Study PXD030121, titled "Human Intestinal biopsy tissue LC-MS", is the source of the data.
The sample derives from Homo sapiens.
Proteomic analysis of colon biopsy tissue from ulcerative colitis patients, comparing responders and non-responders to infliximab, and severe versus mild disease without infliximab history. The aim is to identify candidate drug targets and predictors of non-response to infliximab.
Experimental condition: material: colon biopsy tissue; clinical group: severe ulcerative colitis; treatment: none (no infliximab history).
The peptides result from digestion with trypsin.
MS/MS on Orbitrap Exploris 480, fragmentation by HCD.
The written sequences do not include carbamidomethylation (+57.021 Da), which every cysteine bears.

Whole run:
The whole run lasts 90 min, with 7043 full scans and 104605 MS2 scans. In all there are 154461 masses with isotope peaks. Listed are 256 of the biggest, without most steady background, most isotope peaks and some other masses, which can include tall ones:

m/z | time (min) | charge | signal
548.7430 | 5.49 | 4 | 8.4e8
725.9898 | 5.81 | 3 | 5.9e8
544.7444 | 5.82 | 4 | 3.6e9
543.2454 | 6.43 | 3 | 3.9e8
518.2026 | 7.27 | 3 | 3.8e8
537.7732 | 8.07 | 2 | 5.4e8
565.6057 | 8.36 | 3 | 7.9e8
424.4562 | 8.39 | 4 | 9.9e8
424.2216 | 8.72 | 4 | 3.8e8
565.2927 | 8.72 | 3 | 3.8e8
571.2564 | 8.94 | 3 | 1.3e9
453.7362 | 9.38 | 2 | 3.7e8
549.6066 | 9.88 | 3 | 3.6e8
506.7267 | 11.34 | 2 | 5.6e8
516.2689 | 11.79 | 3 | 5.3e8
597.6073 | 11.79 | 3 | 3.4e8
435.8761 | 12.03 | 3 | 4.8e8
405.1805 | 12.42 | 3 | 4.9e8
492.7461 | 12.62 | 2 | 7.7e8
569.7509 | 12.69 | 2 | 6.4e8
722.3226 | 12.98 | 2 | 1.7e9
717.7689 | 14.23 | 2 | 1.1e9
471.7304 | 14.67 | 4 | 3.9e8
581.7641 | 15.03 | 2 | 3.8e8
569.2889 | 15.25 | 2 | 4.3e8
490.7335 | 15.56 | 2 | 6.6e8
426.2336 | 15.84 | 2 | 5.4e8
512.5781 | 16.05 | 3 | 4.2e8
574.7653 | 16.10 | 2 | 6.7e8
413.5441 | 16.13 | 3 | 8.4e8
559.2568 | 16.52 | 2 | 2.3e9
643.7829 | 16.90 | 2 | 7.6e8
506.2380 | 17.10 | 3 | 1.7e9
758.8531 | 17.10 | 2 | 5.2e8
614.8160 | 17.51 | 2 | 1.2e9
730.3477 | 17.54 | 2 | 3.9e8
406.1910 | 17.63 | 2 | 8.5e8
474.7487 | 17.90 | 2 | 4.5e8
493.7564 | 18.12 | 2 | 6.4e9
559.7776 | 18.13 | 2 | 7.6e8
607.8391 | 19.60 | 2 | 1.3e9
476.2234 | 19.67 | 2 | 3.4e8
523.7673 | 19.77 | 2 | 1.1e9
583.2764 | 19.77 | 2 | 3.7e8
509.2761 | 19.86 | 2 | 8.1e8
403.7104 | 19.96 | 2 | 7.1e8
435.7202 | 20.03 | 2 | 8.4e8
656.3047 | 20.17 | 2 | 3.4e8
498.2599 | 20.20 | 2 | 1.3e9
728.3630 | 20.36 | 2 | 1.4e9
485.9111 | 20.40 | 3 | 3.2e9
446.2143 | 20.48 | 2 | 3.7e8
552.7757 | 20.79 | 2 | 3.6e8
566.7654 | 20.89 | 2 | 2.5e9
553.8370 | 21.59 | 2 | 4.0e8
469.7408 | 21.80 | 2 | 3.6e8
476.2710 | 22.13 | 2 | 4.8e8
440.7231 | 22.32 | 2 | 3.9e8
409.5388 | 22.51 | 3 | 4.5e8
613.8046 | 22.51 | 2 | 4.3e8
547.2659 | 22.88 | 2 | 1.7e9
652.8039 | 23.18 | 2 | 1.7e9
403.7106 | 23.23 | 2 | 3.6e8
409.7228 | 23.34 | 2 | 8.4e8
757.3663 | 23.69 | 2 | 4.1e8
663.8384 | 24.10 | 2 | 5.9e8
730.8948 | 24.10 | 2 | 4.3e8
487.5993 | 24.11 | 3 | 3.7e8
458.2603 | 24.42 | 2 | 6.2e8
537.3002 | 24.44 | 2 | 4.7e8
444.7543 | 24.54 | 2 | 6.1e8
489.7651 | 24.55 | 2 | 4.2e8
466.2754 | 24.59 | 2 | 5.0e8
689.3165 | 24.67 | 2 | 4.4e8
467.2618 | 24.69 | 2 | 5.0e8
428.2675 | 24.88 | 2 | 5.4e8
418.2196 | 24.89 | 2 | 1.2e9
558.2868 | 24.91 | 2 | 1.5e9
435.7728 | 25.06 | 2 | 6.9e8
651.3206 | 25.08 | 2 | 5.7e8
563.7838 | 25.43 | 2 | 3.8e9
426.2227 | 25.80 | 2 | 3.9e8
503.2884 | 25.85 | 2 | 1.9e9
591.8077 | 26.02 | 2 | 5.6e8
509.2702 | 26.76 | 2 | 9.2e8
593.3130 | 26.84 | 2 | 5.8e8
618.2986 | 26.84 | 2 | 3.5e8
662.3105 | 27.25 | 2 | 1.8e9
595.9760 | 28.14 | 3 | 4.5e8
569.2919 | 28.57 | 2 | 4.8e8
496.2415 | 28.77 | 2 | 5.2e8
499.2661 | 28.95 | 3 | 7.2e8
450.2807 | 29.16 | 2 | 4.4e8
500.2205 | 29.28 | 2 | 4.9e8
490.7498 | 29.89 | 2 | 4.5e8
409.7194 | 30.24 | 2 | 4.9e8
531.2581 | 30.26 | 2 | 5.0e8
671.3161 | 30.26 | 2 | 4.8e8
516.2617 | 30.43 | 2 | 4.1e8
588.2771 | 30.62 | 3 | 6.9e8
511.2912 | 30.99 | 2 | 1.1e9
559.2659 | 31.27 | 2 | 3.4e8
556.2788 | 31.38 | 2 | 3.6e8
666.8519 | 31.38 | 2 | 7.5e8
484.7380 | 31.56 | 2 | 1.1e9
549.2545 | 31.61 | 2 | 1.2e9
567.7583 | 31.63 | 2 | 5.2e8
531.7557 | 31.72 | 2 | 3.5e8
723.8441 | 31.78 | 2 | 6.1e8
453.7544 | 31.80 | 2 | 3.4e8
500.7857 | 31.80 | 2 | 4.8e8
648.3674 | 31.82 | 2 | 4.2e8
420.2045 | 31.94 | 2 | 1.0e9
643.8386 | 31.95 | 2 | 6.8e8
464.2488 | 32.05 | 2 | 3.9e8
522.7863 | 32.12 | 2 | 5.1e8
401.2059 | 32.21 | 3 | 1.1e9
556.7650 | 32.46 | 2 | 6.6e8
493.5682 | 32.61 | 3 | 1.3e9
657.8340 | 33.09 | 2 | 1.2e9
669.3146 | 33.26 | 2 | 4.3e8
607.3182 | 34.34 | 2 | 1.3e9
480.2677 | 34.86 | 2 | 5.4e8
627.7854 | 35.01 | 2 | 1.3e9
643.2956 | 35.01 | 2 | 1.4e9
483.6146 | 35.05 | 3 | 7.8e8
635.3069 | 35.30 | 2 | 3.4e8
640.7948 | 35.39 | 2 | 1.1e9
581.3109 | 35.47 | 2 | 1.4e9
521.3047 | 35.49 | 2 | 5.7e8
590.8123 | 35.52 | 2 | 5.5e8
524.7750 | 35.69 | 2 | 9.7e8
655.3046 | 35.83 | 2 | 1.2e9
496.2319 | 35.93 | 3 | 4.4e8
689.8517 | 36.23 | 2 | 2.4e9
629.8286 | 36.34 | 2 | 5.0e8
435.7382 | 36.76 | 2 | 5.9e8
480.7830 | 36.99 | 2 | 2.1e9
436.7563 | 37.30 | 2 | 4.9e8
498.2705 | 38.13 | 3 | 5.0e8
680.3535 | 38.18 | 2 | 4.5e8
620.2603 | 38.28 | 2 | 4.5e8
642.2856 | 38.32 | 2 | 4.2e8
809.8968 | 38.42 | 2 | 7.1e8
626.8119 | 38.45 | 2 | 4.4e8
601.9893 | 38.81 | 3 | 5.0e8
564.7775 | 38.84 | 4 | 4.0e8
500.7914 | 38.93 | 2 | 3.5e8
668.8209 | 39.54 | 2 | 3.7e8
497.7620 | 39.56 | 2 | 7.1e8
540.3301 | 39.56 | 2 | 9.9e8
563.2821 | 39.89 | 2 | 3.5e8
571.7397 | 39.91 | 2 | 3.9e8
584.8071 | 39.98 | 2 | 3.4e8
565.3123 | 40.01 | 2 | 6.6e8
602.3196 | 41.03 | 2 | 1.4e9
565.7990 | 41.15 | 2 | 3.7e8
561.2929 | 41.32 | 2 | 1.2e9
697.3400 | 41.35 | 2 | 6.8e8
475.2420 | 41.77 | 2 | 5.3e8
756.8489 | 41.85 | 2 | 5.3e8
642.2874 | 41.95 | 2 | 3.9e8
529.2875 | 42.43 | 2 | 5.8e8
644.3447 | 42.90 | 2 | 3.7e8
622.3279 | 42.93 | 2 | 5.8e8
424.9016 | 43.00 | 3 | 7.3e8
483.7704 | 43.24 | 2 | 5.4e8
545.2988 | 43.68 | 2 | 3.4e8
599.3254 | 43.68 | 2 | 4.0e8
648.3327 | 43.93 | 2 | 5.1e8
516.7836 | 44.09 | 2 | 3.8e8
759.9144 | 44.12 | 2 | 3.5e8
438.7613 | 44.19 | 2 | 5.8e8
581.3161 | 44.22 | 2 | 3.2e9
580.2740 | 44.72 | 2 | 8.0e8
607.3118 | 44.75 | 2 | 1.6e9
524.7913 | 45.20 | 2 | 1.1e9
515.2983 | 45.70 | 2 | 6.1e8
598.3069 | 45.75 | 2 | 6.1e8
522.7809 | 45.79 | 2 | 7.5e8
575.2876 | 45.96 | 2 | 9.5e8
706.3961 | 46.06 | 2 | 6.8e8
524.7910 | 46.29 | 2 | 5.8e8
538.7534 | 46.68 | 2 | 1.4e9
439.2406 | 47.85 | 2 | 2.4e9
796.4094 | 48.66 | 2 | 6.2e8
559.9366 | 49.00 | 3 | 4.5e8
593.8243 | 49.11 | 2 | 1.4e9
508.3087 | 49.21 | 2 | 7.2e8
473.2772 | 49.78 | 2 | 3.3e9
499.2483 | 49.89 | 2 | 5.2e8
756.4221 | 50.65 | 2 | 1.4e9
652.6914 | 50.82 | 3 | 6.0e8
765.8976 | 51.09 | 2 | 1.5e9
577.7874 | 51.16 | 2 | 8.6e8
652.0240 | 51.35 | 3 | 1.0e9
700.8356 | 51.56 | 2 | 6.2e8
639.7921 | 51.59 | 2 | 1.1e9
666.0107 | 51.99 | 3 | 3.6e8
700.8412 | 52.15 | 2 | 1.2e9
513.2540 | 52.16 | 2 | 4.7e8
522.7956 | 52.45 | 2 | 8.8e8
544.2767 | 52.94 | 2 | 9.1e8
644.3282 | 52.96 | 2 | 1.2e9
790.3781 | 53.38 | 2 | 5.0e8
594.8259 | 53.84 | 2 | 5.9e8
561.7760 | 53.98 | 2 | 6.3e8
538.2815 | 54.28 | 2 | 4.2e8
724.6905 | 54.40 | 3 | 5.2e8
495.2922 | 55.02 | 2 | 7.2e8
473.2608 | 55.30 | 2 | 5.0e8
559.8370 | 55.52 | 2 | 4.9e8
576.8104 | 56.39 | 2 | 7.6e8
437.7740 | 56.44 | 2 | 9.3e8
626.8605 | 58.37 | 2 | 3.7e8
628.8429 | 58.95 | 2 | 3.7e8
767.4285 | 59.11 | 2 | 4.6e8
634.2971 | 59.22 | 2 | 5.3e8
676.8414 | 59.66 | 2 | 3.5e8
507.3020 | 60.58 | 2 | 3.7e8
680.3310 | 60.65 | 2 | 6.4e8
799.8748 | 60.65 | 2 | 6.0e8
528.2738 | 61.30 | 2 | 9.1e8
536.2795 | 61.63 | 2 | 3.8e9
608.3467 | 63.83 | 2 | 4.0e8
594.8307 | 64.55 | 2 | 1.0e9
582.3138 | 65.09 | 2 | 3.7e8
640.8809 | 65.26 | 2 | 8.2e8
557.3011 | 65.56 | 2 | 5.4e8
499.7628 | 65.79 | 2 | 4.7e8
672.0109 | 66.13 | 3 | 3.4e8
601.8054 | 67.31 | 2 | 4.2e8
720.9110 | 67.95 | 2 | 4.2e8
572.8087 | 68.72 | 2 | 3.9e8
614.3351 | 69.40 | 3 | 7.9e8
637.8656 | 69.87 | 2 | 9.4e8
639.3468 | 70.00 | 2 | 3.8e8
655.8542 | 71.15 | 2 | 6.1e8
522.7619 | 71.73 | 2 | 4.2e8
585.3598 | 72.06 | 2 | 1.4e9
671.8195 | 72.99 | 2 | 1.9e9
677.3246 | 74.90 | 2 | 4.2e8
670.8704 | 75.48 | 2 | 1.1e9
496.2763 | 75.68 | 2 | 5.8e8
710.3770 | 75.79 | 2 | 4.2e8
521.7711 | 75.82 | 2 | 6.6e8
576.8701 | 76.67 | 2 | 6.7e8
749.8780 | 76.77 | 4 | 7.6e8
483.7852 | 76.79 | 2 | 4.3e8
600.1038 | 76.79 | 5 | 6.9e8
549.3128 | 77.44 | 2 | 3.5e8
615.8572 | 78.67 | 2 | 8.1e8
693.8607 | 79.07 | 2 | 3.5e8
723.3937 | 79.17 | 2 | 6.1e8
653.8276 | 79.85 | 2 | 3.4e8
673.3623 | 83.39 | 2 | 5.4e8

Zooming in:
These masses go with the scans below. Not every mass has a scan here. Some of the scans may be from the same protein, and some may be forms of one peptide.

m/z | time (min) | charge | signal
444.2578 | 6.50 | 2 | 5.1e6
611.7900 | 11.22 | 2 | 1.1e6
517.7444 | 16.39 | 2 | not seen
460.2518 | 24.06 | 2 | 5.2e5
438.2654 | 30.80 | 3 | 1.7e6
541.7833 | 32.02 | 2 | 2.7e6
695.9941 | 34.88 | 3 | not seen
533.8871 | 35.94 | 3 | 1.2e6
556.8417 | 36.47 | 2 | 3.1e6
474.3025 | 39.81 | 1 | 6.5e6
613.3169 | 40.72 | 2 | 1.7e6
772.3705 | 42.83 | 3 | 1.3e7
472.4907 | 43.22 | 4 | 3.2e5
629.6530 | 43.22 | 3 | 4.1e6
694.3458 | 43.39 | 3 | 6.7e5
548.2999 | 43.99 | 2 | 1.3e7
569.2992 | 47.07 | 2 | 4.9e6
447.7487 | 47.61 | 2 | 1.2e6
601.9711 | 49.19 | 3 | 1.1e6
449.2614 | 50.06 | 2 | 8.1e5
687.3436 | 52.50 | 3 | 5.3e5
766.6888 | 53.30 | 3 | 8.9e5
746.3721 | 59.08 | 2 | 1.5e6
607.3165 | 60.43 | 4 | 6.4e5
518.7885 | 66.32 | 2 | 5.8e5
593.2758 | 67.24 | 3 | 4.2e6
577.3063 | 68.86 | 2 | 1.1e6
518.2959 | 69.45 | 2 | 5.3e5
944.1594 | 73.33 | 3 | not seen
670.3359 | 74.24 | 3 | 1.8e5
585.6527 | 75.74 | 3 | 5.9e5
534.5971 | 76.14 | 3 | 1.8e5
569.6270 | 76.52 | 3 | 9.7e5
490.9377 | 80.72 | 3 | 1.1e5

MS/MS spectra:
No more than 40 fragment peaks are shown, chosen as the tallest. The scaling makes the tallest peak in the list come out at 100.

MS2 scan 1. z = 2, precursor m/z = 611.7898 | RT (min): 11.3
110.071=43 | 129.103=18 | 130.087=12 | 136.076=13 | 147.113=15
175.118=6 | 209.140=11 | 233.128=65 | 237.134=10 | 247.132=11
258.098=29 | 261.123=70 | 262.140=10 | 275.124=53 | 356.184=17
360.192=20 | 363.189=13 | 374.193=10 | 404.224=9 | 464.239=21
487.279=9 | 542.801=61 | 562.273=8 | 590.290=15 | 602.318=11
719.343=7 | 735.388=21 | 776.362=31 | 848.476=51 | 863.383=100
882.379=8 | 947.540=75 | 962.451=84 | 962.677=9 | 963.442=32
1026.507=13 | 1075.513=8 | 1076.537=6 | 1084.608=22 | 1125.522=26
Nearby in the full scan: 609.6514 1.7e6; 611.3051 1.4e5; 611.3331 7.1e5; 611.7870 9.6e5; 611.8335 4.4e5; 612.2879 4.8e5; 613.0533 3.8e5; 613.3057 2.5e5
What each peak is: y1 +R 175.118, y4 +AAS 404.224, y6 +AD 590.290, y7 +E 719.343, y8 +G 776.362, y9 +S 863.383, y10 +V 962.451, y11 +Y 1125.522, b2 +PY 261.123, b3 +V 360.192, a2 233.128, immonium Y 136.076
What it could be:
1. PYVSGEADAASR (secure)

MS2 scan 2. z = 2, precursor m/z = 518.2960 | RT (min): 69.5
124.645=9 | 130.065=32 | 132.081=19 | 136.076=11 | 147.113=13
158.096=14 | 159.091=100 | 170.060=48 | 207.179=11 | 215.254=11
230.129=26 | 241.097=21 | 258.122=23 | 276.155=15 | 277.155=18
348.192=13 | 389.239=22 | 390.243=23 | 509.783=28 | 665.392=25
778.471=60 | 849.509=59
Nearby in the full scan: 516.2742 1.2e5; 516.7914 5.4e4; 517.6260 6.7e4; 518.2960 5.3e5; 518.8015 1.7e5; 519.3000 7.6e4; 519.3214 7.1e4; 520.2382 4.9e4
What each peak is: y1 +K 147.113, y2 +E 276.155, y3 +I 389.239, y5 +YL 665.392, y6 +L 778.471, y7 +A 849.509, b2 +WA 258.122, a2 230.129, p-NH3 2+ 509.783, internal LY 277.155, internal ALY 348.192, immonium Y 136.076, immonium W 159.091
What it could be:
1. WALYLIEK (secure)

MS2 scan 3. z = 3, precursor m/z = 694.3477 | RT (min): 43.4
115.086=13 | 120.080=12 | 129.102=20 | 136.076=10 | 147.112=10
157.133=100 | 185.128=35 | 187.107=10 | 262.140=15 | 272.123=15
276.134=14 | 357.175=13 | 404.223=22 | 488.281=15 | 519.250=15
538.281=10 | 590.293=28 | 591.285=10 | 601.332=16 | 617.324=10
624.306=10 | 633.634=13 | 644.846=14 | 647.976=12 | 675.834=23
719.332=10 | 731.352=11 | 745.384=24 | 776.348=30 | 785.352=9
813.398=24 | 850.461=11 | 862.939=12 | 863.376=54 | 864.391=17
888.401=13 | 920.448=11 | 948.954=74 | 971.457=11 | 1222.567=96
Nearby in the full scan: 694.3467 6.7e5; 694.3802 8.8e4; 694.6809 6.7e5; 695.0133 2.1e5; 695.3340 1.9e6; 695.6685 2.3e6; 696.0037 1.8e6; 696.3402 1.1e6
Relative to scan 1, the neutral mass is about 858.46 Da heavier. Recurring here: scan 1's y4, y6, y7, y8 and y9.
What each peak is: y4 404.223, y5 +D 519.250, y6 +A 590.293, y7 +E 719.332, y8 +G 776.348, y9 +S 863.376, y12 +PYV 1222.567, y13 2+ +K 675.834, y15 2+ +FQ 813.398, y16 2+ +V 862.939, y17 2+ +D 920.448, y18 2+ +G 948.954, b2 +AI 185.128, b4 +GD 357.175, y14-NH3 2+ 731.352, a2 157.133, internal VS 187.107, internal GDV 272.123, internal FQ 276.134, immonium F 120.080, immonium Y 136.076
What it could be:
1. AIGDVFQKPYVSGEADAASR (secure)

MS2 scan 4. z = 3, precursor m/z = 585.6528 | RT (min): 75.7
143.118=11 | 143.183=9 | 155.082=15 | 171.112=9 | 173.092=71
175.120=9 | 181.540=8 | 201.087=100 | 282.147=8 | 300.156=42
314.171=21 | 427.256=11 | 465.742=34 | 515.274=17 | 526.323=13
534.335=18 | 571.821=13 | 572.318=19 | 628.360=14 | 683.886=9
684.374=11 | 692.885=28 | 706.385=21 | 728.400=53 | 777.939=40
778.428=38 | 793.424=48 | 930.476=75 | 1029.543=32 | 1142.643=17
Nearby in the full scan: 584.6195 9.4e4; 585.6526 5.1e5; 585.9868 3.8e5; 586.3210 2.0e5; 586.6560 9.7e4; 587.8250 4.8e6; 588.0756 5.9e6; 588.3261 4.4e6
What each peak is: y1 +R 175.120, y4 +FLV 534.335, y6 +GD 706.385, y7 +S 793.424, y8 +H 930.476, y8 2+ 465.742, y9 +V 1029.543, y9 2+ 515.274, y10 +L 1142.643, y10 2+ 571.821, y11 2+ +L 628.360, y12 2+ +E 692.885, y13 2+ +A 728.400, y14 2+ +V 777.939, b2 +AE 201.087, b3 +V 300.156, y12-H2O 2+ 683.886, y12-NH3 2+ 684.374, b3-H2O 282.147, a2 173.092, internal VA-CO 143.118, internal VA 171.112, internal AEL 314.171, internal AELL 427.256
What it could be:
1. AEVAELLVHSGDFLVR (secure)

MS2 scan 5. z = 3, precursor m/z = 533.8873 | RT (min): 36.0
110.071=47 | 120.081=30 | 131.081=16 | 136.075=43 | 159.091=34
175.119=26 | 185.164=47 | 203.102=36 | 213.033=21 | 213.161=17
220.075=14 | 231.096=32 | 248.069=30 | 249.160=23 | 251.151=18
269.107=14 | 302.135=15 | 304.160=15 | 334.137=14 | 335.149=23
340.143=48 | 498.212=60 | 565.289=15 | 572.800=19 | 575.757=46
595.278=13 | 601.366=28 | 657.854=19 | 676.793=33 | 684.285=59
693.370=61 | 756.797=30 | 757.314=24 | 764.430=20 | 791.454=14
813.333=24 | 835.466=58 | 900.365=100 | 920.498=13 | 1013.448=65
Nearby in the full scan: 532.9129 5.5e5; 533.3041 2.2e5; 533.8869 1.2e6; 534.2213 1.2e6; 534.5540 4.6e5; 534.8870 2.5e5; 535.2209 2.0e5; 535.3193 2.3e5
What each peak is: y1 +R 175.119, y2 +C 335.149, y3 +Y 498.212, y4 +W 684.285, y5 +E 813.333, y6 +S 900.365, y7 +L 1013.448, y8 2+ +H 575.757, y10 2+ +AM 676.793, b2 +SC 248.069, y4-NH3 2+ 334.137, a2 220.075, internal HL 251.151, internal MH 269.107, internal AMH 340.143, immonium H 110.071, immonium Y 136.075, immonium W 159.091
What it could be:
1. SCAMHLSEWYCR (secure)

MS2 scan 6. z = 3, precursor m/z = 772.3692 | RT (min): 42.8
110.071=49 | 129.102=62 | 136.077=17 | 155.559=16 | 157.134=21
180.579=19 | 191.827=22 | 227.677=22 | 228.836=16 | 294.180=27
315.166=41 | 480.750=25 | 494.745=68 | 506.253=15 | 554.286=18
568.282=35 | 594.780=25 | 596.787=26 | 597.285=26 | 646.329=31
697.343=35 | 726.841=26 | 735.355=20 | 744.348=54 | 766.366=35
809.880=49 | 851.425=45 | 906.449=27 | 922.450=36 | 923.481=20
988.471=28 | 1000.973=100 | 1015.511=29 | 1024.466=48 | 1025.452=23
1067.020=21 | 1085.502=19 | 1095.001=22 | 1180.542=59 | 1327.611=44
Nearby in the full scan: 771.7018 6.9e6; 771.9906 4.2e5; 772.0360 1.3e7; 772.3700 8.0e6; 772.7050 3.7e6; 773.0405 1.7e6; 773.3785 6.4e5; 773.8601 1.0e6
What each peak is: y9 1024.466, y11 +GV 1180.542, y12 +F 1327.611, y15 2+ +PGH 809.880, y19 2+ 1000.973, b3 +KGE 315.166, b7 697.343, b9 +PG 851.425, b10 +H 988.471, b10 2+ 494.745, b11 2+ +F 568.282, b12 2+ +G 596.787, b13 2+ +V 646.329, y1-H2O 129.102, y21-NH3 2+ 1085.502, p-H2O 3+ 766.366, immonium H 110.071, b12 2+ 13C 597.285
What it could be:
1. KGEPGVEPGHFGVCVDSLTSDK (probable)

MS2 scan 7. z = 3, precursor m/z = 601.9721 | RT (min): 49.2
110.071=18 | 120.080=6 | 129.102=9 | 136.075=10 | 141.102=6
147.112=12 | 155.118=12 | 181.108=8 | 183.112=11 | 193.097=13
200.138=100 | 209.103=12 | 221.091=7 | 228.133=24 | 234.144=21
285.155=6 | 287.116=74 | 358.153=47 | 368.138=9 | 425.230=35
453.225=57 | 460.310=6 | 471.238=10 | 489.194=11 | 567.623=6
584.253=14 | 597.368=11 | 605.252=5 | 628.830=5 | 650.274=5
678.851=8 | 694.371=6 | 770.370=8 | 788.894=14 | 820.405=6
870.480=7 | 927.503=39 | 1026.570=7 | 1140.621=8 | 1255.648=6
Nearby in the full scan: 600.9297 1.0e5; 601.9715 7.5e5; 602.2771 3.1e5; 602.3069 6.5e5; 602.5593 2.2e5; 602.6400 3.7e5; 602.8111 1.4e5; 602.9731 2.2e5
What each peak is: y1 +K 147.112, y2 +S 234.144, y4 +LI 460.310, y5 +H 597.368, y7 +CI 870.480, y8 +G 927.503, y9 +V 1026.570, y10 +N 1140.621, y11 +D 1255.648, y12 2+ +T 678.851, y14 2+ +GY 788.894, b2 +NI 228.133, b3 +G 285.155, y1-H2O 129.102, b15-H2O 2+ 820.405, a2 200.138, internal GY-CO 193.097, internal GY 221.091, immonium H 110.071, immonium Y 136.075
What it could be:
1. NIGYTDNVGCIHLISK (secure)

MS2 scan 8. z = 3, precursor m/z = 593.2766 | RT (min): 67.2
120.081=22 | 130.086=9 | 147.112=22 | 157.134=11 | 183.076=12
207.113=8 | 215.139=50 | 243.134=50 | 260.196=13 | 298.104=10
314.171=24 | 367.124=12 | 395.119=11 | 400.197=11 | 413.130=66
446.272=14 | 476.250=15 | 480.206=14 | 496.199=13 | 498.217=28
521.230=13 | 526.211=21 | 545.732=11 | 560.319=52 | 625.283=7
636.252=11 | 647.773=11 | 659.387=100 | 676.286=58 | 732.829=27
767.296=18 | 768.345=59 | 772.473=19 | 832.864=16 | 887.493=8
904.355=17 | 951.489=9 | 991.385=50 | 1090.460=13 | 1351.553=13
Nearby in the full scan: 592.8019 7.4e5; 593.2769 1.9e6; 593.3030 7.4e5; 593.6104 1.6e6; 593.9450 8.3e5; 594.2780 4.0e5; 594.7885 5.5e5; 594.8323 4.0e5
What each peak is: y3 +CWR 521.230, y4 +D 636.252, y5 +M 767.296, y6 +H 904.355, y7 +S 991.385, y7 2+ 496.199, y8 +V 1090.460, y8 2+ 545.732, y10 2+ +GF 647.773, y11 +G 1351.553, y11 2+ 676.286, y12 2+ +L 732.829, y13 2+ +A 768.345, y14 2+ +E 832.864, b2 +IE 243.134, b3 +A 314.171, a2 215.139, immonium F 120.081
What it could be:
1. IEALGGFVSHMDCWR (secure)

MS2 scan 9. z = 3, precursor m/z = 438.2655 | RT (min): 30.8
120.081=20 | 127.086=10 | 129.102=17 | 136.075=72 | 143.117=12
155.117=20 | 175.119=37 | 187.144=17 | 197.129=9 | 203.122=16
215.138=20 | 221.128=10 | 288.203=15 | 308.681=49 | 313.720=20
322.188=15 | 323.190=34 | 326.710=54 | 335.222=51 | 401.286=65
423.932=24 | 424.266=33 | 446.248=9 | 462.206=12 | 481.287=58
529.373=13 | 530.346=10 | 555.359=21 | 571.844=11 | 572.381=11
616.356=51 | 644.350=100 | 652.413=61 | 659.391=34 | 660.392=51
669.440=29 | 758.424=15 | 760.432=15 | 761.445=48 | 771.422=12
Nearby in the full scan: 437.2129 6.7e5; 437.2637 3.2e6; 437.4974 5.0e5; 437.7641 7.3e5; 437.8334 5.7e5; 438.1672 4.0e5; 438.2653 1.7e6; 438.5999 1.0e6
What each peak is: y1 +R 175.119, y2 +I 288.203, y3 +L 401.286, y4 +K[+43.0058] 572.381, y5 +P 669.440, y5 2+ 335.222, y9 2+ 571.844, b4 424.266, b5 +G 481.287, b6 +Y 644.350, y4-NH3 555.359, y5-NH3 652.413, y5-NH3 2+ 326.710, a2 143.117, a6 616.356, immonium Y 136.075
What it could be:
1. AVRPGYPK[+43.0058]LIR (probable)

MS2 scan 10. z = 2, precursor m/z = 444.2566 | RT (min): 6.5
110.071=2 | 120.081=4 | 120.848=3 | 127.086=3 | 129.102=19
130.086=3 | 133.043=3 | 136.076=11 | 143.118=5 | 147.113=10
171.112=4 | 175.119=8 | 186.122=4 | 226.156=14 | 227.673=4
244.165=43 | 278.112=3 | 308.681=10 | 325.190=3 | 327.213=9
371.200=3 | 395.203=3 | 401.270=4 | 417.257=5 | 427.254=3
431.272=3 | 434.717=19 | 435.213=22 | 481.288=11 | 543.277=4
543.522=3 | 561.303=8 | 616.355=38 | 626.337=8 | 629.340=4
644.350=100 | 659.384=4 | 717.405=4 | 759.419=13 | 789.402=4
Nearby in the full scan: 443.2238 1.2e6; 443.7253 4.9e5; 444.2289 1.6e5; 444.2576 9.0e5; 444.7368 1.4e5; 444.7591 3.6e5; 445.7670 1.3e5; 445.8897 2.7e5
Compared with scan 9, this peptide measures about 425.28 Da lighter. Recurring here: that scan's b5 and b6. Moved by the same mass: that scan's y5 to 244.165 (y2 here).
What each peak is: y1 +K 147.113, y2 +P 244.165, y5 +PGY 561.303, y6 +R 717.405, b2 +AV 171.112, b3 +R 327.213, b5 +PG 481.288, b6 +Y 644.350, y1-H2O 129.102, y1-NH3 130.086, y2-H2O 226.156, b6-H2O 626.337, a2 143.118, a6 616.355, immonium Y 136.076
What it could be:
1. AVRPGYPK (secure)

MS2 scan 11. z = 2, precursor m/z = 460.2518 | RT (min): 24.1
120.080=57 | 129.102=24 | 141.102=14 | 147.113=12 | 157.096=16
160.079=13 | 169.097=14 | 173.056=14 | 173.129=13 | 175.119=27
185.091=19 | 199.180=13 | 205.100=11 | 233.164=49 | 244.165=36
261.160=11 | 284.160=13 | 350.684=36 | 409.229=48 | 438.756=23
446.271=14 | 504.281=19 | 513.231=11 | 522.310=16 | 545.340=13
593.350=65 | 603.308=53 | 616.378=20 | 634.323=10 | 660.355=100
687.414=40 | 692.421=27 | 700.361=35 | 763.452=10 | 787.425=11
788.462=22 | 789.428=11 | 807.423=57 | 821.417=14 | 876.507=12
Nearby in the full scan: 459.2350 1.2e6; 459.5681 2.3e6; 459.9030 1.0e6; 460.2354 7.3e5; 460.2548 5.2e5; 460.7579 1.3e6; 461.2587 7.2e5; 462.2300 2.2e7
What each peak is: y1 +R 175.119, y4 +LGT 446.271, y5 +V 545.340, y6 +A 616.378, y7 +A 687.414, y8 +T 788.462, a2 205.100
What it could be:
1. MTAAVLGTR (probable)

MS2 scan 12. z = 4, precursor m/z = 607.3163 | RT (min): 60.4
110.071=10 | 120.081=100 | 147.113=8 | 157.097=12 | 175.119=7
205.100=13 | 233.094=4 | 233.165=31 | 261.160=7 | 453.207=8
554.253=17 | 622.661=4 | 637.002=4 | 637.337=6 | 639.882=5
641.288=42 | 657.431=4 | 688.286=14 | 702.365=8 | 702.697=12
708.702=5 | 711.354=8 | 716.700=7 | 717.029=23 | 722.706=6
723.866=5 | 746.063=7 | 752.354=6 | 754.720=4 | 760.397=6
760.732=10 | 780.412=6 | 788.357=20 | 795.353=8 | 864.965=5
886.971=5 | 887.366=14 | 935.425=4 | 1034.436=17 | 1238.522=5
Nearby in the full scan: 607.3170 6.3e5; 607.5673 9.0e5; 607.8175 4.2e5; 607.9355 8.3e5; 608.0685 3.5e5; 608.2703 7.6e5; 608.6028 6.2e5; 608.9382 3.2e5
What each peak is: y1 +K 147.113, y6 657.431, y11 2+ 639.882, y17 3+ 637.002, y19 3+ +QE 722.706, y20 3+ +L 760.397, b2 +FL 261.160, a2 233.165, immonium H 110.071, immonium F 120.081, y17 3+ 13C 637.337, y20 3+ 13C 760.732
What it could be:
1. FLQEHGSDSFLAEHK[+43.0058]LLGNIK (outside chance)

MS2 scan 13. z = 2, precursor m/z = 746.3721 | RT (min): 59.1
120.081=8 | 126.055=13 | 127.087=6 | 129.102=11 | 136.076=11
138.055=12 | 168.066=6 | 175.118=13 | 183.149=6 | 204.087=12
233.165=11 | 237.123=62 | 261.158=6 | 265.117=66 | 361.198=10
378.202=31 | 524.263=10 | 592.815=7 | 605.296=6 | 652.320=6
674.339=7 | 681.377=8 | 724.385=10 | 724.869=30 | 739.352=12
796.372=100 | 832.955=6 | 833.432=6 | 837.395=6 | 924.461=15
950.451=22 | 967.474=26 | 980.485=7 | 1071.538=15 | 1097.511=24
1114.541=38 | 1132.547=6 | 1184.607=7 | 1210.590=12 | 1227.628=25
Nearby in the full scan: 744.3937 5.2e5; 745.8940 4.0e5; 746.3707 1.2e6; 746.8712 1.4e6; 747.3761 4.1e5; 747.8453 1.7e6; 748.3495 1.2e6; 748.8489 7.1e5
What each peak is: y1 +R 175.118, y2 +W 361.198, y3 +Y 524.263, y4 +Q 652.320, y5 +S 739.352, y6 +G 796.372, y7 +K[+43.0058] 967.474, y8 +F 1114.541, y9 +L 1227.628, b2 +TY 265.117, b3 +L 378.202, y7-NH3 950.451, y8-NH3 1097.511, y9-NH3 1210.590, a2 237.123, internal LF-CO 233.165, internal LF 261.158, immonium F 120.081, immonium Y 136.076
What it could be:
1. TYLFK[+43.0058]GSQYWR (probable)

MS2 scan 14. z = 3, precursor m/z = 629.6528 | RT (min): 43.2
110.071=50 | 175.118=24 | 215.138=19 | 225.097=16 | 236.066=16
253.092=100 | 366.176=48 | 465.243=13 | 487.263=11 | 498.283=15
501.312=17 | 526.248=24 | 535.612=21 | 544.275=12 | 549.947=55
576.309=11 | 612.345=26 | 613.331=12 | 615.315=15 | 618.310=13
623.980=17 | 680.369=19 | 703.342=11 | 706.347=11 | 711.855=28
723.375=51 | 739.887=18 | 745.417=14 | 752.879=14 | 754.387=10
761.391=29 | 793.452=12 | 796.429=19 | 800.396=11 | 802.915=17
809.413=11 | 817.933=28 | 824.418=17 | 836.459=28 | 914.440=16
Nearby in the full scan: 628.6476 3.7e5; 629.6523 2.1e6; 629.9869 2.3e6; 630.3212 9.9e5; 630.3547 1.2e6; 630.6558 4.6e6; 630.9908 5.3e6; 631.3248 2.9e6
What each peak is: y1 +R 175.118, y4 +ETK[+43.0058] 576.309, y5 +F 723.375, y6 +L 836.459, y7 2+ +H 487.263, y11 2+ 711.855, y12 2+ +V 761.391, y13 2+ +L 817.933, b2 +DH 253.092, b3 +L 366.176, b4 +V 465.243, b7 +TAY 800.396, b8 +N 914.440, b9 2+ +H 526.248, y5-NH3 706.347, y11-NH3 2+ 703.342, y12-NH3 2+ 752.879, y13-NH3 2+ 809.413, a2 225.097, p-NH3 3+ 623.980, immonium H 110.071
What it could be:
1. DHLVTAYNHLFETK[+43.0058]R (probable)

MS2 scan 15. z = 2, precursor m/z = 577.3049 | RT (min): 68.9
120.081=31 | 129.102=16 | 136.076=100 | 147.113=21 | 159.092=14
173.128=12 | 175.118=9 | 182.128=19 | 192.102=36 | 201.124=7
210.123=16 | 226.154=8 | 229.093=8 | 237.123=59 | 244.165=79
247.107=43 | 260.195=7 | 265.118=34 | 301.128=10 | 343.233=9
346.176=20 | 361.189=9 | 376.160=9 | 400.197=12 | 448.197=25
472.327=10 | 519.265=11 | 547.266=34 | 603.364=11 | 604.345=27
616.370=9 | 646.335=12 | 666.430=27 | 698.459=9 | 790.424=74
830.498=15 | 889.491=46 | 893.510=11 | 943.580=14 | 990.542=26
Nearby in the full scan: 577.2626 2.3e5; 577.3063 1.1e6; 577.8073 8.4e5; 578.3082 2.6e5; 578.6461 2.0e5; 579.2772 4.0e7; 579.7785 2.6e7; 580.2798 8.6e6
What each peak is: y1 +K 147.113, y2 +P 244.165, y3 +V 343.233, y5 +NF 604.345, y6 +W 790.424, y7 +V 889.491, y8 +T 990.542, b2 +YT 265.118, y1-H2O 129.102, y2-H2O 226.154, b2-H2O 247.107, b3-H2O 346.176, a2 237.123, internal TV-CO 173.128, internal TV 201.124, internal WN 301.128, internal NFV 361.189, internal VWN 400.197, internal WNF 448.197, internal VWNF 547.266, immonium F 120.081, immonium Y 136.076, immonium W 159.092
What it could be:
1. YTVWNFVPK (secure)

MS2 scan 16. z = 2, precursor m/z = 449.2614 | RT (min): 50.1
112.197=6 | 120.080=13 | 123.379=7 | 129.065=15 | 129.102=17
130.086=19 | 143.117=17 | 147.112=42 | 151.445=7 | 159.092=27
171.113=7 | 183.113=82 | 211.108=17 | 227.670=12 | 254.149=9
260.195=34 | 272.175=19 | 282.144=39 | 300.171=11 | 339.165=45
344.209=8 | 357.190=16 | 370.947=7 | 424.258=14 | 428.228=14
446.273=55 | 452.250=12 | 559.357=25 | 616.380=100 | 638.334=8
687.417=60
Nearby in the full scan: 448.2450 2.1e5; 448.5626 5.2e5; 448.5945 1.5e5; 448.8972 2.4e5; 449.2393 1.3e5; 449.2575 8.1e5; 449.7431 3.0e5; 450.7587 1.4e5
What each peak is: y1 +K 147.112, y2 +I 260.195, y3 +W 446.273, y4 +L 559.357, y5 +G 616.380, y6 +A 687.417, y6 2+ 344.209, b2 +[-18.0106]-EV 211.108, b3 +A 282.144, b4 +G 339.165, b5 +L 452.250, b6 +W 638.334, y1-H2O 129.102, y1-NH3 130.086, a2 183.113, a3 254.149, internal AG 129.065, internal VA-CO 143.117, internal VA 171.113, internal LW-CO 272.175, internal LW 300.171, internal GLW 357.190, internal AGLW 428.228, immonium W 159.092
What it could be:
1. [-18.0106]-EVAGLWIK (favoured)

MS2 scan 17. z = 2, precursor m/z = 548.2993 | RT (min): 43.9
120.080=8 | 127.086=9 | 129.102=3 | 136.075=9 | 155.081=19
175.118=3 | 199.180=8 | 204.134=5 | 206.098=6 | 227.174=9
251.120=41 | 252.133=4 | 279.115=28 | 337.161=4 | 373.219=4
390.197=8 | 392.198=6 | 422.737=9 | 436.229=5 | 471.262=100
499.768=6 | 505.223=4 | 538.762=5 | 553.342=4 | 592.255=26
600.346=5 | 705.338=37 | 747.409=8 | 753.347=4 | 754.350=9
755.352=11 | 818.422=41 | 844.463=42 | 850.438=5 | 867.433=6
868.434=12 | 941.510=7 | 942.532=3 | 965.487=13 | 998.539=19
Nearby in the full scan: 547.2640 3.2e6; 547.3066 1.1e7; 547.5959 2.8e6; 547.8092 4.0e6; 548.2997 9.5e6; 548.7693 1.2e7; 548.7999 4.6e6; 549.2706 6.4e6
What each peak is: y1 +R 175.118, y3 +TP 373.219, y5 +NI 600.346, y6 +F 747.409, y7 +P 844.463, y7 2+ 422.737, y8 +P 941.510, y8 2+ 471.262, y9 +G 998.539, y9 2+ 499.768, b2 +PG 155.081, b3 +P 252.133, a2 127.086, immonium F 120.080
What it could be:
1. PGPPFNITPR (secure)

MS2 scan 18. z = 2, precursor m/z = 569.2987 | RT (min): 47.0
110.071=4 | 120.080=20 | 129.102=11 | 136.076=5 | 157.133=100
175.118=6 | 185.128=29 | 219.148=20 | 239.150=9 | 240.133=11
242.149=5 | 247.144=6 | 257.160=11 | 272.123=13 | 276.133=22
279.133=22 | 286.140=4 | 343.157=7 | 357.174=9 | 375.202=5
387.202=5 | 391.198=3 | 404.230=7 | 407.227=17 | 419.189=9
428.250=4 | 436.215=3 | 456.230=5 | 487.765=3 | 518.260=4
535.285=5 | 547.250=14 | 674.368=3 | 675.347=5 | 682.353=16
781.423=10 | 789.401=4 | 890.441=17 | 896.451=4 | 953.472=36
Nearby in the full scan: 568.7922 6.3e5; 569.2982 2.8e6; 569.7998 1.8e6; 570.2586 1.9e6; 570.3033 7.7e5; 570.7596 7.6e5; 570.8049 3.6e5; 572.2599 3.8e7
Relative to scan 3, this peptide measures about 943.44 Da lighter. The peaks in common include scan 3's b2 and b4. Shifted by that mass: scan 3's y12 to 279.133 (y2 here).
What each peak is: y2 +PY 279.133, y3 +K 407.227, y4 +Q 535.285, y5 +F 682.353, y6 +V 781.423, y7 +D 896.451, y8 +G 953.472, b2 +AI 185.128, b3 +G 242.149, b4 +D 357.174, y4-NH3 518.260, a2 157.133, internal VF-CO 219.148, internal VF 247.144, internal QK 257.160, internal GDV 272.123, internal FQ 276.133, internal IGD 286.140, internal VFQ 375.202, internal FQK 404.230, internal GDVF 419.189, immonium F 120.080, immonium Y 136.076
What it could be:
1. AIGDVFQKPY (secure)

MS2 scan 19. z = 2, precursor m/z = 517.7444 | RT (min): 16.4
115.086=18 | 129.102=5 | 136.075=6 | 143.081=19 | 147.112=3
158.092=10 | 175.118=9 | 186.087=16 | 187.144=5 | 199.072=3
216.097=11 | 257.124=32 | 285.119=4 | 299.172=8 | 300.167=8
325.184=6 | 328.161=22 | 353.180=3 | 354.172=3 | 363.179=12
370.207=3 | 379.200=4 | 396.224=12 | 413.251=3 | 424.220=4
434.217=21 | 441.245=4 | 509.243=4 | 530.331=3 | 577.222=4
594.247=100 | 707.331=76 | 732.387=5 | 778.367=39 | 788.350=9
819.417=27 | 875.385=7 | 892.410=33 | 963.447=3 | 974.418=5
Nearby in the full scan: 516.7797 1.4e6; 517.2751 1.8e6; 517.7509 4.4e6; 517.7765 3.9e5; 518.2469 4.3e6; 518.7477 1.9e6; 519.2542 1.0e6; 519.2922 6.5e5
What each peak is: y1 +R 175.118, y3 +GM 363.179, y4 +A 434.217, y5 +C 594.247, y6 +L 707.331, y6 2+ 354.172, y7 +A 778.367, y8 +N 892.410, y9 +A 963.447, b2 +AA 143.081, b3 +N 257.124, b4 +A 328.161, b5 +L 441.245, y1-NH3 158.092, y5-NH3 577.222, y8-NH3 875.385, b5-NH3 424.220, a2 115.086, a4 300.167, a5 413.251, internal AN 186.087, internal NAL 299.172, internal ANAL 370.207
What it could be:
1. AANALCAGMR (secure)

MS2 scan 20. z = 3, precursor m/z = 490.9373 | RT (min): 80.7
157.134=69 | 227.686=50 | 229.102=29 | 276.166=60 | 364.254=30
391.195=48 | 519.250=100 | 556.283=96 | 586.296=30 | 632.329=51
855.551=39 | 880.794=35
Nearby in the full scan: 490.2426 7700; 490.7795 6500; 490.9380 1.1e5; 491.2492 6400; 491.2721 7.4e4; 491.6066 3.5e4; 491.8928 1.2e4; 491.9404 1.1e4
What each peak is: y2 +TR 276.166, y3 +D 391.195, y4 +Q 519.250, y5 +L 632.329, a2 157.134, internal PM 229.102, internal PMLVD 556.283
What it could be:
1. AIPMLVDVLQDTR (probable)

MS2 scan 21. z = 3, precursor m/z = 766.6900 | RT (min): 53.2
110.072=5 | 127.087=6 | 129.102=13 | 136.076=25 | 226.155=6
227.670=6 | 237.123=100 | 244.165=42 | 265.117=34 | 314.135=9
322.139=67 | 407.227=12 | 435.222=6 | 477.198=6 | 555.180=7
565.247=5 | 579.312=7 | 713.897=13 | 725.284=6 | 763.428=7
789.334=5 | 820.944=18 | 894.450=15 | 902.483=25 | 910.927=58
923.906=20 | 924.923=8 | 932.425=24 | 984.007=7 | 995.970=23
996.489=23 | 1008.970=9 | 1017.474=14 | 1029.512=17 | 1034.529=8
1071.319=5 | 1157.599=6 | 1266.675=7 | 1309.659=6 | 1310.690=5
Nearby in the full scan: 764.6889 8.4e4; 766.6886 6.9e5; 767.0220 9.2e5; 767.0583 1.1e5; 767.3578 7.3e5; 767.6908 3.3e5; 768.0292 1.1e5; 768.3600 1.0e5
What each peak is: y2 +PK 244.165, y8 894.450, y11 +PFK[+43.0058] 1309.659, y15 2+ 932.425, y17 2+ +GL 1017.474, b2 +TY 265.117, b3 +G 322.139, b4 +L 435.222, y1-H2O 129.102, y2-H2O 226.155, y15-NH3 2+ 923.906, y17-NH3 2+ 1008.970, a2 237.123, a4 407.227, internal PCHC 555.180, immonium H 110.072, immonium Y 136.076
What it could be:
1. TYGLPCHCPFK[+43.0058]EGTYSLPK (outside chance)

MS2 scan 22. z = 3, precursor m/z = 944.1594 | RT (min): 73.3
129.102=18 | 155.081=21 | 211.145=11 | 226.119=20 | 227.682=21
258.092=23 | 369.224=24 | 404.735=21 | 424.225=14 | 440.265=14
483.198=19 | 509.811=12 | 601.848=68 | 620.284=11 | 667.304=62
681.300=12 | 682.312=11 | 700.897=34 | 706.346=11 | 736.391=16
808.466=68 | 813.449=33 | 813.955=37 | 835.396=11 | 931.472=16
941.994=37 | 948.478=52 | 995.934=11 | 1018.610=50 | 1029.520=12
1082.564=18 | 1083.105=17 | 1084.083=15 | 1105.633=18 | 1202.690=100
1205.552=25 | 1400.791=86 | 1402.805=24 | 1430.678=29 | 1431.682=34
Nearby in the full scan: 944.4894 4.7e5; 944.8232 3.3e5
What each peak is: y3 +PPR 369.224, y4 +A 440.265, y8 808.466, y8 2+ 404.735, y10 +PL 1018.610, y10 2+ 509.811, y11 +S 1105.633, y12 +P 1202.690, y12 2+ 601.848, y14 +PT 1400.791, y14 2+ 700.897, y17 2+ +PGA 813.449, y19 2+ +PC 941.994, b8 667.304, b10 +PA 835.396, b11 +L 948.478, b13 +PC 1205.552, b16 +PGA 1430.678, internal GP 155.081, internal LP 211.145, internal PGA 226.119, internal PC 258.092, internal PCPGA 483.198, y17 2+ 13C 813.955, b16 13C 1431.682
What it could be:
1. GASEGPPAPALPCPGAPTPSPLPTVAAPPR (probable)

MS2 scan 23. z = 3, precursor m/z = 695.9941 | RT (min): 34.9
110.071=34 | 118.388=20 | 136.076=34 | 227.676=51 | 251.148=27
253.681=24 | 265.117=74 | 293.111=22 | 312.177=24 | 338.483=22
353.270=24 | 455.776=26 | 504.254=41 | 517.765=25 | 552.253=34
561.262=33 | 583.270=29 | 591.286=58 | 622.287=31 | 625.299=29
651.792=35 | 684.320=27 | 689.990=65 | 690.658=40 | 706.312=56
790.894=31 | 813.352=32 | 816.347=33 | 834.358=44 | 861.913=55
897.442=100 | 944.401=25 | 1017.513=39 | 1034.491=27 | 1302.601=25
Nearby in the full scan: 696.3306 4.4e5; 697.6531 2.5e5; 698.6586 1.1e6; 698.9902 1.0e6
What each peak is: y5 504.254, y6 +S 591.286, y7 +D 706.312, y8 +Q 834.358, y10 +SL 1034.491, y11 2+ +M 583.270, y12 +H 1302.601, y12 2+ 651.792, y16 2+ 861.913, y17 2+ +A 897.442, b2 +EY 293.111, y8-H2O 816.347, b10-H2O 2+ 561.262, a2 265.117, p-H2O 3+ 689.990, immonium H 110.071, immonium Y 136.076
What it could be:
1. EYAGLLHHMSLQDSGGQSR (secure)

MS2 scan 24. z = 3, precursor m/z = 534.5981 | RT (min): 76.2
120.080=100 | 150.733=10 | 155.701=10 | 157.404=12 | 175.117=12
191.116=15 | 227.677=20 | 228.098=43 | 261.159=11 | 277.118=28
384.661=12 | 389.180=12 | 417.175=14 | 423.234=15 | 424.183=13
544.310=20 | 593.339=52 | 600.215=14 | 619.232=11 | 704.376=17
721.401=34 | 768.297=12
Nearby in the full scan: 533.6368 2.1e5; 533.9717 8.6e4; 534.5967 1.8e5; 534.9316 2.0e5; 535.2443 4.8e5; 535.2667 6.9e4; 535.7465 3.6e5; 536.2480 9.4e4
What each peak is: y1 +R 175.117, y3 +FT 423.234, y5 +GI 593.339, y6 +Q 721.401, b4 600.215, b6 +PA 768.297, y6-NH3 704.376, internal IF 261.159, internal FE 277.118, immonium F 120.080
What it could be:
1. YFECPALQGIFTR (secure)

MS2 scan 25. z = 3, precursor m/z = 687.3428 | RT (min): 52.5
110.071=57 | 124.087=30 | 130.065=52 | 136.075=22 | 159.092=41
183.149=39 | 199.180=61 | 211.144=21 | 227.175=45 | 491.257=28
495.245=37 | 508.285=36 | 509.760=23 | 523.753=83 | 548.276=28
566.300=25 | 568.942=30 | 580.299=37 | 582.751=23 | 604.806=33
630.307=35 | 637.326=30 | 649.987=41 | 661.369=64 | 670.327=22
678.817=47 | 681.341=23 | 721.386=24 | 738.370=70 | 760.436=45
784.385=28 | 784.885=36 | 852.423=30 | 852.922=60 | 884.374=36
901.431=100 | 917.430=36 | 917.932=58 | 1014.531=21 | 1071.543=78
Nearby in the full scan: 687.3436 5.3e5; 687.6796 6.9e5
What each peak is: y4 508.285, y5 +E 637.326, y6 +T 738.370, y7 +Y 901.431, y8 +L 1014.531, y9 +G 1071.543, y10 2+ +H 604.806, y11 2+ +M 670.327, y13 2+ +VE 784.385, y14 2+ +H 852.922, y14 3+ 568.942, y15 2+ +E 917.430, b2 +LL 227.175, b6 721.386, b7 +M 852.423, b8 2+ +H 495.245, b9 2+ +G 523.753, b10 2+ +L 580.299, y4-NH3 491.257, a2 199.180, p-H2O 3+ 681.341, immonium H 110.071, immonium Y 136.075, y13 2+ 13C 784.885, y15 2+ 13C 917.932
What it could be:
1. LLEHVEMHGLYTEGLYR (secure)

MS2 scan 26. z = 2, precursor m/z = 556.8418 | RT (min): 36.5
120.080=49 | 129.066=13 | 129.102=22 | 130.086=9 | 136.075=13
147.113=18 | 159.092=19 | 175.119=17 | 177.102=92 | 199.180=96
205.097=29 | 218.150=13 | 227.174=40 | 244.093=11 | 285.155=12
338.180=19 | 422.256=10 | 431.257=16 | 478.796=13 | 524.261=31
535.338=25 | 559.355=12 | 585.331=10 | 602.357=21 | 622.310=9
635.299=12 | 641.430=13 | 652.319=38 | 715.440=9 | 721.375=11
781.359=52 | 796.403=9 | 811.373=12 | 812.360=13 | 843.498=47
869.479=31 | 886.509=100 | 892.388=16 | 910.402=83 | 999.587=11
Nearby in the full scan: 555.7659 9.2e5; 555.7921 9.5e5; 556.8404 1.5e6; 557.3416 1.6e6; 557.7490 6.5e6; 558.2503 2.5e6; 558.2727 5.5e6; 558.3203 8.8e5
What each peak is: y1 +K 147.113, y2 +A 218.150, y4 +NV 431.257, y5 +K[+43.0058] 602.357, y6 +I 715.440, y8 +GN 886.509, y9 +L 999.587, b2 +LL 227.174, y1-H2O 129.102, y1-NH3 130.086, y5-NH3 585.331, y8-NH3 869.479, a2 199.180, internal LGN 285.155
What it could be:
1. LLGNIK[+43.0058]NVAK (probable)

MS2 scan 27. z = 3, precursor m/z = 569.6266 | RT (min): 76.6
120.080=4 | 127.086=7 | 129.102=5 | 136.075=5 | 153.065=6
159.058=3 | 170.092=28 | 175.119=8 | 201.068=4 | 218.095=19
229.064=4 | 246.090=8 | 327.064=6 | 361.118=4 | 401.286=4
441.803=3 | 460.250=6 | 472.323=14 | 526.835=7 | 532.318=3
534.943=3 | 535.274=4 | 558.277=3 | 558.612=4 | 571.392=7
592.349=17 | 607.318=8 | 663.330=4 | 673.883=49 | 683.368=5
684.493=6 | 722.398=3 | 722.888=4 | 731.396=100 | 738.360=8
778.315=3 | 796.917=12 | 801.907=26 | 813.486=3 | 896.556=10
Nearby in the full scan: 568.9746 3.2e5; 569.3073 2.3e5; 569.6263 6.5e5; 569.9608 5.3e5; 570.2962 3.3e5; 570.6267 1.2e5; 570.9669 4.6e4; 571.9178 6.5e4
What each peak is: y1 +R 175.119, y3 +LL 401.286, y4 +A 472.323, y5 +V 571.392, y8 +PDI 896.556, y9 2+ +R 526.835, y10 2+ +M 592.349, y11 2+ +Y 673.883, y12 2+ +D 731.396, y13 2+ +M 796.917, b2 +NM 246.090, b3 +D 361.118, y12-H2O 2+ 722.398, y12-NH3 2+ 722.888, b2-NH3 229.064, a2 218.095, immonium Y 136.075
What it could be:
1. NMDYMRPDIVALLR (secure)

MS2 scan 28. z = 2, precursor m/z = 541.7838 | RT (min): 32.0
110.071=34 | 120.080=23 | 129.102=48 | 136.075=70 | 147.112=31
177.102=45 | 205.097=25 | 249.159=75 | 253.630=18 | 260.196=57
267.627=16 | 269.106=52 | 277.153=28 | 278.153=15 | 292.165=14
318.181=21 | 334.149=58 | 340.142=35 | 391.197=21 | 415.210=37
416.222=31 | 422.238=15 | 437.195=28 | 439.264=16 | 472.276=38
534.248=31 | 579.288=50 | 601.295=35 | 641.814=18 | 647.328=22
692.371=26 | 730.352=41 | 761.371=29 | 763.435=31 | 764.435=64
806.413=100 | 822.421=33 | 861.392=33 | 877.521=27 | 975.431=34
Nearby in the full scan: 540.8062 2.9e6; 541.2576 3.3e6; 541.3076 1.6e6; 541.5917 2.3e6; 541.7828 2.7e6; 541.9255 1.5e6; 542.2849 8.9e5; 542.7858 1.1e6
What each peak is: y4 416.222, y5 +Y 579.288, y6 +L 692.371, y7 +N 806.413, b2 +YI 277.153, b3 +N 391.197, a2 249.159, immonium Y 136.075
What it could be:
1. YINLYGSPR (favoured)
2. YLNLYGSPR (outside chance)
These differ only by I and L, which have the same mass.

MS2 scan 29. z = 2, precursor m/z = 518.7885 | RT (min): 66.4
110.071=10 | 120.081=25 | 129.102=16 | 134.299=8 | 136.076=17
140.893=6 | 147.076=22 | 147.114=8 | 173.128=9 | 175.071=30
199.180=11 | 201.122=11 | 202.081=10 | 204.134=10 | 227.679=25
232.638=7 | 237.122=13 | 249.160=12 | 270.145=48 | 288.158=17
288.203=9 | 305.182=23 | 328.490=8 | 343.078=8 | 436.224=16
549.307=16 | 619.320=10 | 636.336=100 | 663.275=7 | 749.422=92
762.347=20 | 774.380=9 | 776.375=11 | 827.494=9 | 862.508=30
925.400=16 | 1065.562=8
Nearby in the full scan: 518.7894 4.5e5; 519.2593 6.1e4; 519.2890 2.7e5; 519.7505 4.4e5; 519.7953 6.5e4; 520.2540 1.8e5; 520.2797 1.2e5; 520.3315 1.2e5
What each peak is: y1 +K 147.114, y2 +G 204.134, y3 +T 305.182, y4 +M 436.224, y5 +L 549.307, y6 +S 636.336, y7 +L 749.422, y8 +L 862.508, b2 +SS 175.071, b3 +L 288.158, y1-H2O 129.102, b3-H2O 270.145, a2 147.076, internal SL-CO 173.128, internal SL 201.122
What it could be:
1. SSLLSLMTGK (secure)

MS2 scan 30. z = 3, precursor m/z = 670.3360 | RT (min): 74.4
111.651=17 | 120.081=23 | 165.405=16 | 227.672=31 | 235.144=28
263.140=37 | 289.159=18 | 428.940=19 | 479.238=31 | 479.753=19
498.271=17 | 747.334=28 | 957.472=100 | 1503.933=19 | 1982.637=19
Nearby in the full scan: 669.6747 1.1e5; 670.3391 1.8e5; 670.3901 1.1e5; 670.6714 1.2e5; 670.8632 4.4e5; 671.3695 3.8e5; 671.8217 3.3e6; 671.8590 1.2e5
What each peak is: y2 +NR 289.159, y6 747.334, y8 +PL 957.472, y8 2+ 479.238, b2 +VY 263.140, a2 235.144, immonium F 120.081
What it could be:
1. VYIGSFWAQPLQNTDNR (probable)

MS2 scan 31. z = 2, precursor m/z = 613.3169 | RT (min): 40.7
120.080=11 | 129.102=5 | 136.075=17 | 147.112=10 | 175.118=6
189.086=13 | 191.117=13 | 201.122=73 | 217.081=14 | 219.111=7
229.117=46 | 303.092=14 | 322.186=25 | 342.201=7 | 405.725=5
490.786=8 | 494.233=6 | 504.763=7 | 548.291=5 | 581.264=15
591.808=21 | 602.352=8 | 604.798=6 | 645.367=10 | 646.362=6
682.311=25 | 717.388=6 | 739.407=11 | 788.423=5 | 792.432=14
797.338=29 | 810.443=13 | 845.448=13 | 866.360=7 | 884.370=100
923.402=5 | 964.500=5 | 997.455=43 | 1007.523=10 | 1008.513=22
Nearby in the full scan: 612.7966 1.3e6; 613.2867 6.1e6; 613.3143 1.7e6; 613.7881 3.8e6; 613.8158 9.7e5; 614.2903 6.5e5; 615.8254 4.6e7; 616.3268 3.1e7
What each peak is: y1 +R 175.118, y5 645.367, y6 +F 792.432, y8 +SQ 1007.523, b2 +AF 219.111, b5 +SQF 581.264, a2 191.117, p-NH3 2+ 604.798, immonium F 120.080
What it could be:
1. AFSQFGK[+43.0058]LER (outside chance)

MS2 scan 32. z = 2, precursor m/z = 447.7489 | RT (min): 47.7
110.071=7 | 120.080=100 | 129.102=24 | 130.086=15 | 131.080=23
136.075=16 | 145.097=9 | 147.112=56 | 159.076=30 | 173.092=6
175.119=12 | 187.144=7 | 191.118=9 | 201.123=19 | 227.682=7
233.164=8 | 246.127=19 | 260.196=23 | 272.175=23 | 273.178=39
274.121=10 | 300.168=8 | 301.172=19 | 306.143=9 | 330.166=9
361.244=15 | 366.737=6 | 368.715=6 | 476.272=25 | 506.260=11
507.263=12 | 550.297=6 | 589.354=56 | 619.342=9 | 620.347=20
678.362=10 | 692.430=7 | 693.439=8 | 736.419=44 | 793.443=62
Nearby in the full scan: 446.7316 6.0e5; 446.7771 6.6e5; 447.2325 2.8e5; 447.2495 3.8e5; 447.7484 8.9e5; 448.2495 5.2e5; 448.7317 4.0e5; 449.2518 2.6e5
What each peak is: y1 +K 147.112, y2 +L 260.196, y3 +T 361.244, y4 +D 476.272, y5 +L 589.354, y6 +F 736.419, y6 2+ 368.715, y7 +G 793.443, b2 +TG 159.076, b3 +F 306.143, y1-H2O 129.102, y1-NH3 130.086, a2 131.080, internal LDT 330.166, immonium F 120.080
What it could be:
1. TGFLDTLK (secure)

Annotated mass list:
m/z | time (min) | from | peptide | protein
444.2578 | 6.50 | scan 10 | AVRPGYPK | VTN
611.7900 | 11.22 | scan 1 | PYVSGEADAASR | PPM1F
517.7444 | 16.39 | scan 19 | AANALCAGMR | ITLN1
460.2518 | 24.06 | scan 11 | MTAAVLGTR | PDXDC1
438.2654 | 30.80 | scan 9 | AVRPGYPK[+43.0058]LIR | VTN
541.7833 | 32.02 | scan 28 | YINLYGSPR (I or L uncertain) | MYOF (or a close relative)
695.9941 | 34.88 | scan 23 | EYAGLLHHMSLQDSGGQSR | FES
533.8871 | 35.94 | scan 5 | SCAMHLSEWYCR | MRPL39
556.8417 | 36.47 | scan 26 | LLGNIK[+43.0058]NVAK | FKBP3
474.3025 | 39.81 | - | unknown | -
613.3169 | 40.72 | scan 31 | AFSQFGK[+43.0058]LER (only a guess) | SYNCRIP, if the peptide is right
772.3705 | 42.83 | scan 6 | KGEPGVEPGHFGVCVDSLTSDK | MYO9B
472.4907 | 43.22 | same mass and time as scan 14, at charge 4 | DHLVTAYNHLFETK[+43.0058]R | FKBP3
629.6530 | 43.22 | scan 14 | DHLVTAYNHLFETK[+43.0058]R | FKBP3
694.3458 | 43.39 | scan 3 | AIGDVFQKPYVSGEADAASR | PPM1F
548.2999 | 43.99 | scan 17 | PGPPFNITPR | MYOF (or a close relative)
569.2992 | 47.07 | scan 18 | AIGDVFQKPY | PPM1F
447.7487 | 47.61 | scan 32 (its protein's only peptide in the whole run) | TGFLDTLK | CDKN2D (rests on one peptide)
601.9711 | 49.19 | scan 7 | NIGYTDNVGCIHLISK | MYO9B
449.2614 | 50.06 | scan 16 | [-18.0106]-EVAGLWIK (uncertain) | GM2A, if the peptide is right
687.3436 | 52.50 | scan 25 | LLEHVEMHGLYTEGLYR | MYO9B
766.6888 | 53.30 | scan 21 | TYGLPCHCPFK[+43.0058]EGTYSLPK (only a guess) | GM2A, if the peptide is right
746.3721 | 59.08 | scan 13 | TYLFK[+43.0058]GSQYWR | VTN
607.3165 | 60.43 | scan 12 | FLQEHGSDSFLAEHK[+43.0058]LLGNIK (only a guess) | FKBP3, if the peptide is right
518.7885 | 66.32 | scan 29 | SSLLSLMTGK | RAB11FIP1
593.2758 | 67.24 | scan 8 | IEALGGFVSHMDCWR | PPM1F
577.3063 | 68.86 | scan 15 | YTVWNFVPK | ATP11B
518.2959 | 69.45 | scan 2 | WALYLIEK | TTC38
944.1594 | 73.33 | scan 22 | GASEGPPAPALPCPGAPTPSPLPTVAAPPR | MYO9B
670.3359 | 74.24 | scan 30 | VYIGSFWAQPLQNTDNR | EHD4
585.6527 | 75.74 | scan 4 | AEVAELLVHSGDFLVR | FES
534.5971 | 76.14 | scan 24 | YFECPALQGIFTR | CLIP2
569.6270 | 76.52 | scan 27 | NMDYMRPDIVALLR | MYO9B
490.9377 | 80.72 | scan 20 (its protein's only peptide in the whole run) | AIPMLVDVLQDTR | DOHH (rests on one peptide)

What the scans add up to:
- Scans 1, 3, 8 and 18: 4 peptides of Protein phosphatase 1F (PPM1F, P49593). These scans cover residues 303-317 and 327-346 of its 454 residues.
- Scans 4 and 23: 2 peptides of Tyrosine-protein kinase Fes/Fps (FES, P07332). These scans cover residues 43-61 and 468-483 of its 822 residues.
- Scans 6, 7, 22, 25 and 27: 5 peptides of Unconventional myosin-IXb (MYO9B, Q13459). These scans cover residues 569-584, 651-664, 1688-1709, 1719-1735 and 2016-2045 of its 2157 residues.
- Scans 9, 10 and 13: 3 peptides of Vitronectin (VTN, P04004). These scans cover residues 187-197 and 219-229 of its 478 residues.
- Scans 14 and 26: 2 peptides of Peptidyl-prolyl cis-trans isomerase FKBP3 (FKBP3, Q00688). These scans cover residues 43-52 and 57-71 of its 224 residues. Scan 12 may belong here too.
- Scans 17 and 28: 2 peptides of Myoferlin (MYOF, Q9NZM1). These scans cover residues 503-511 and 1774-1783 of its 2061 residues. Each could also come from a close relative.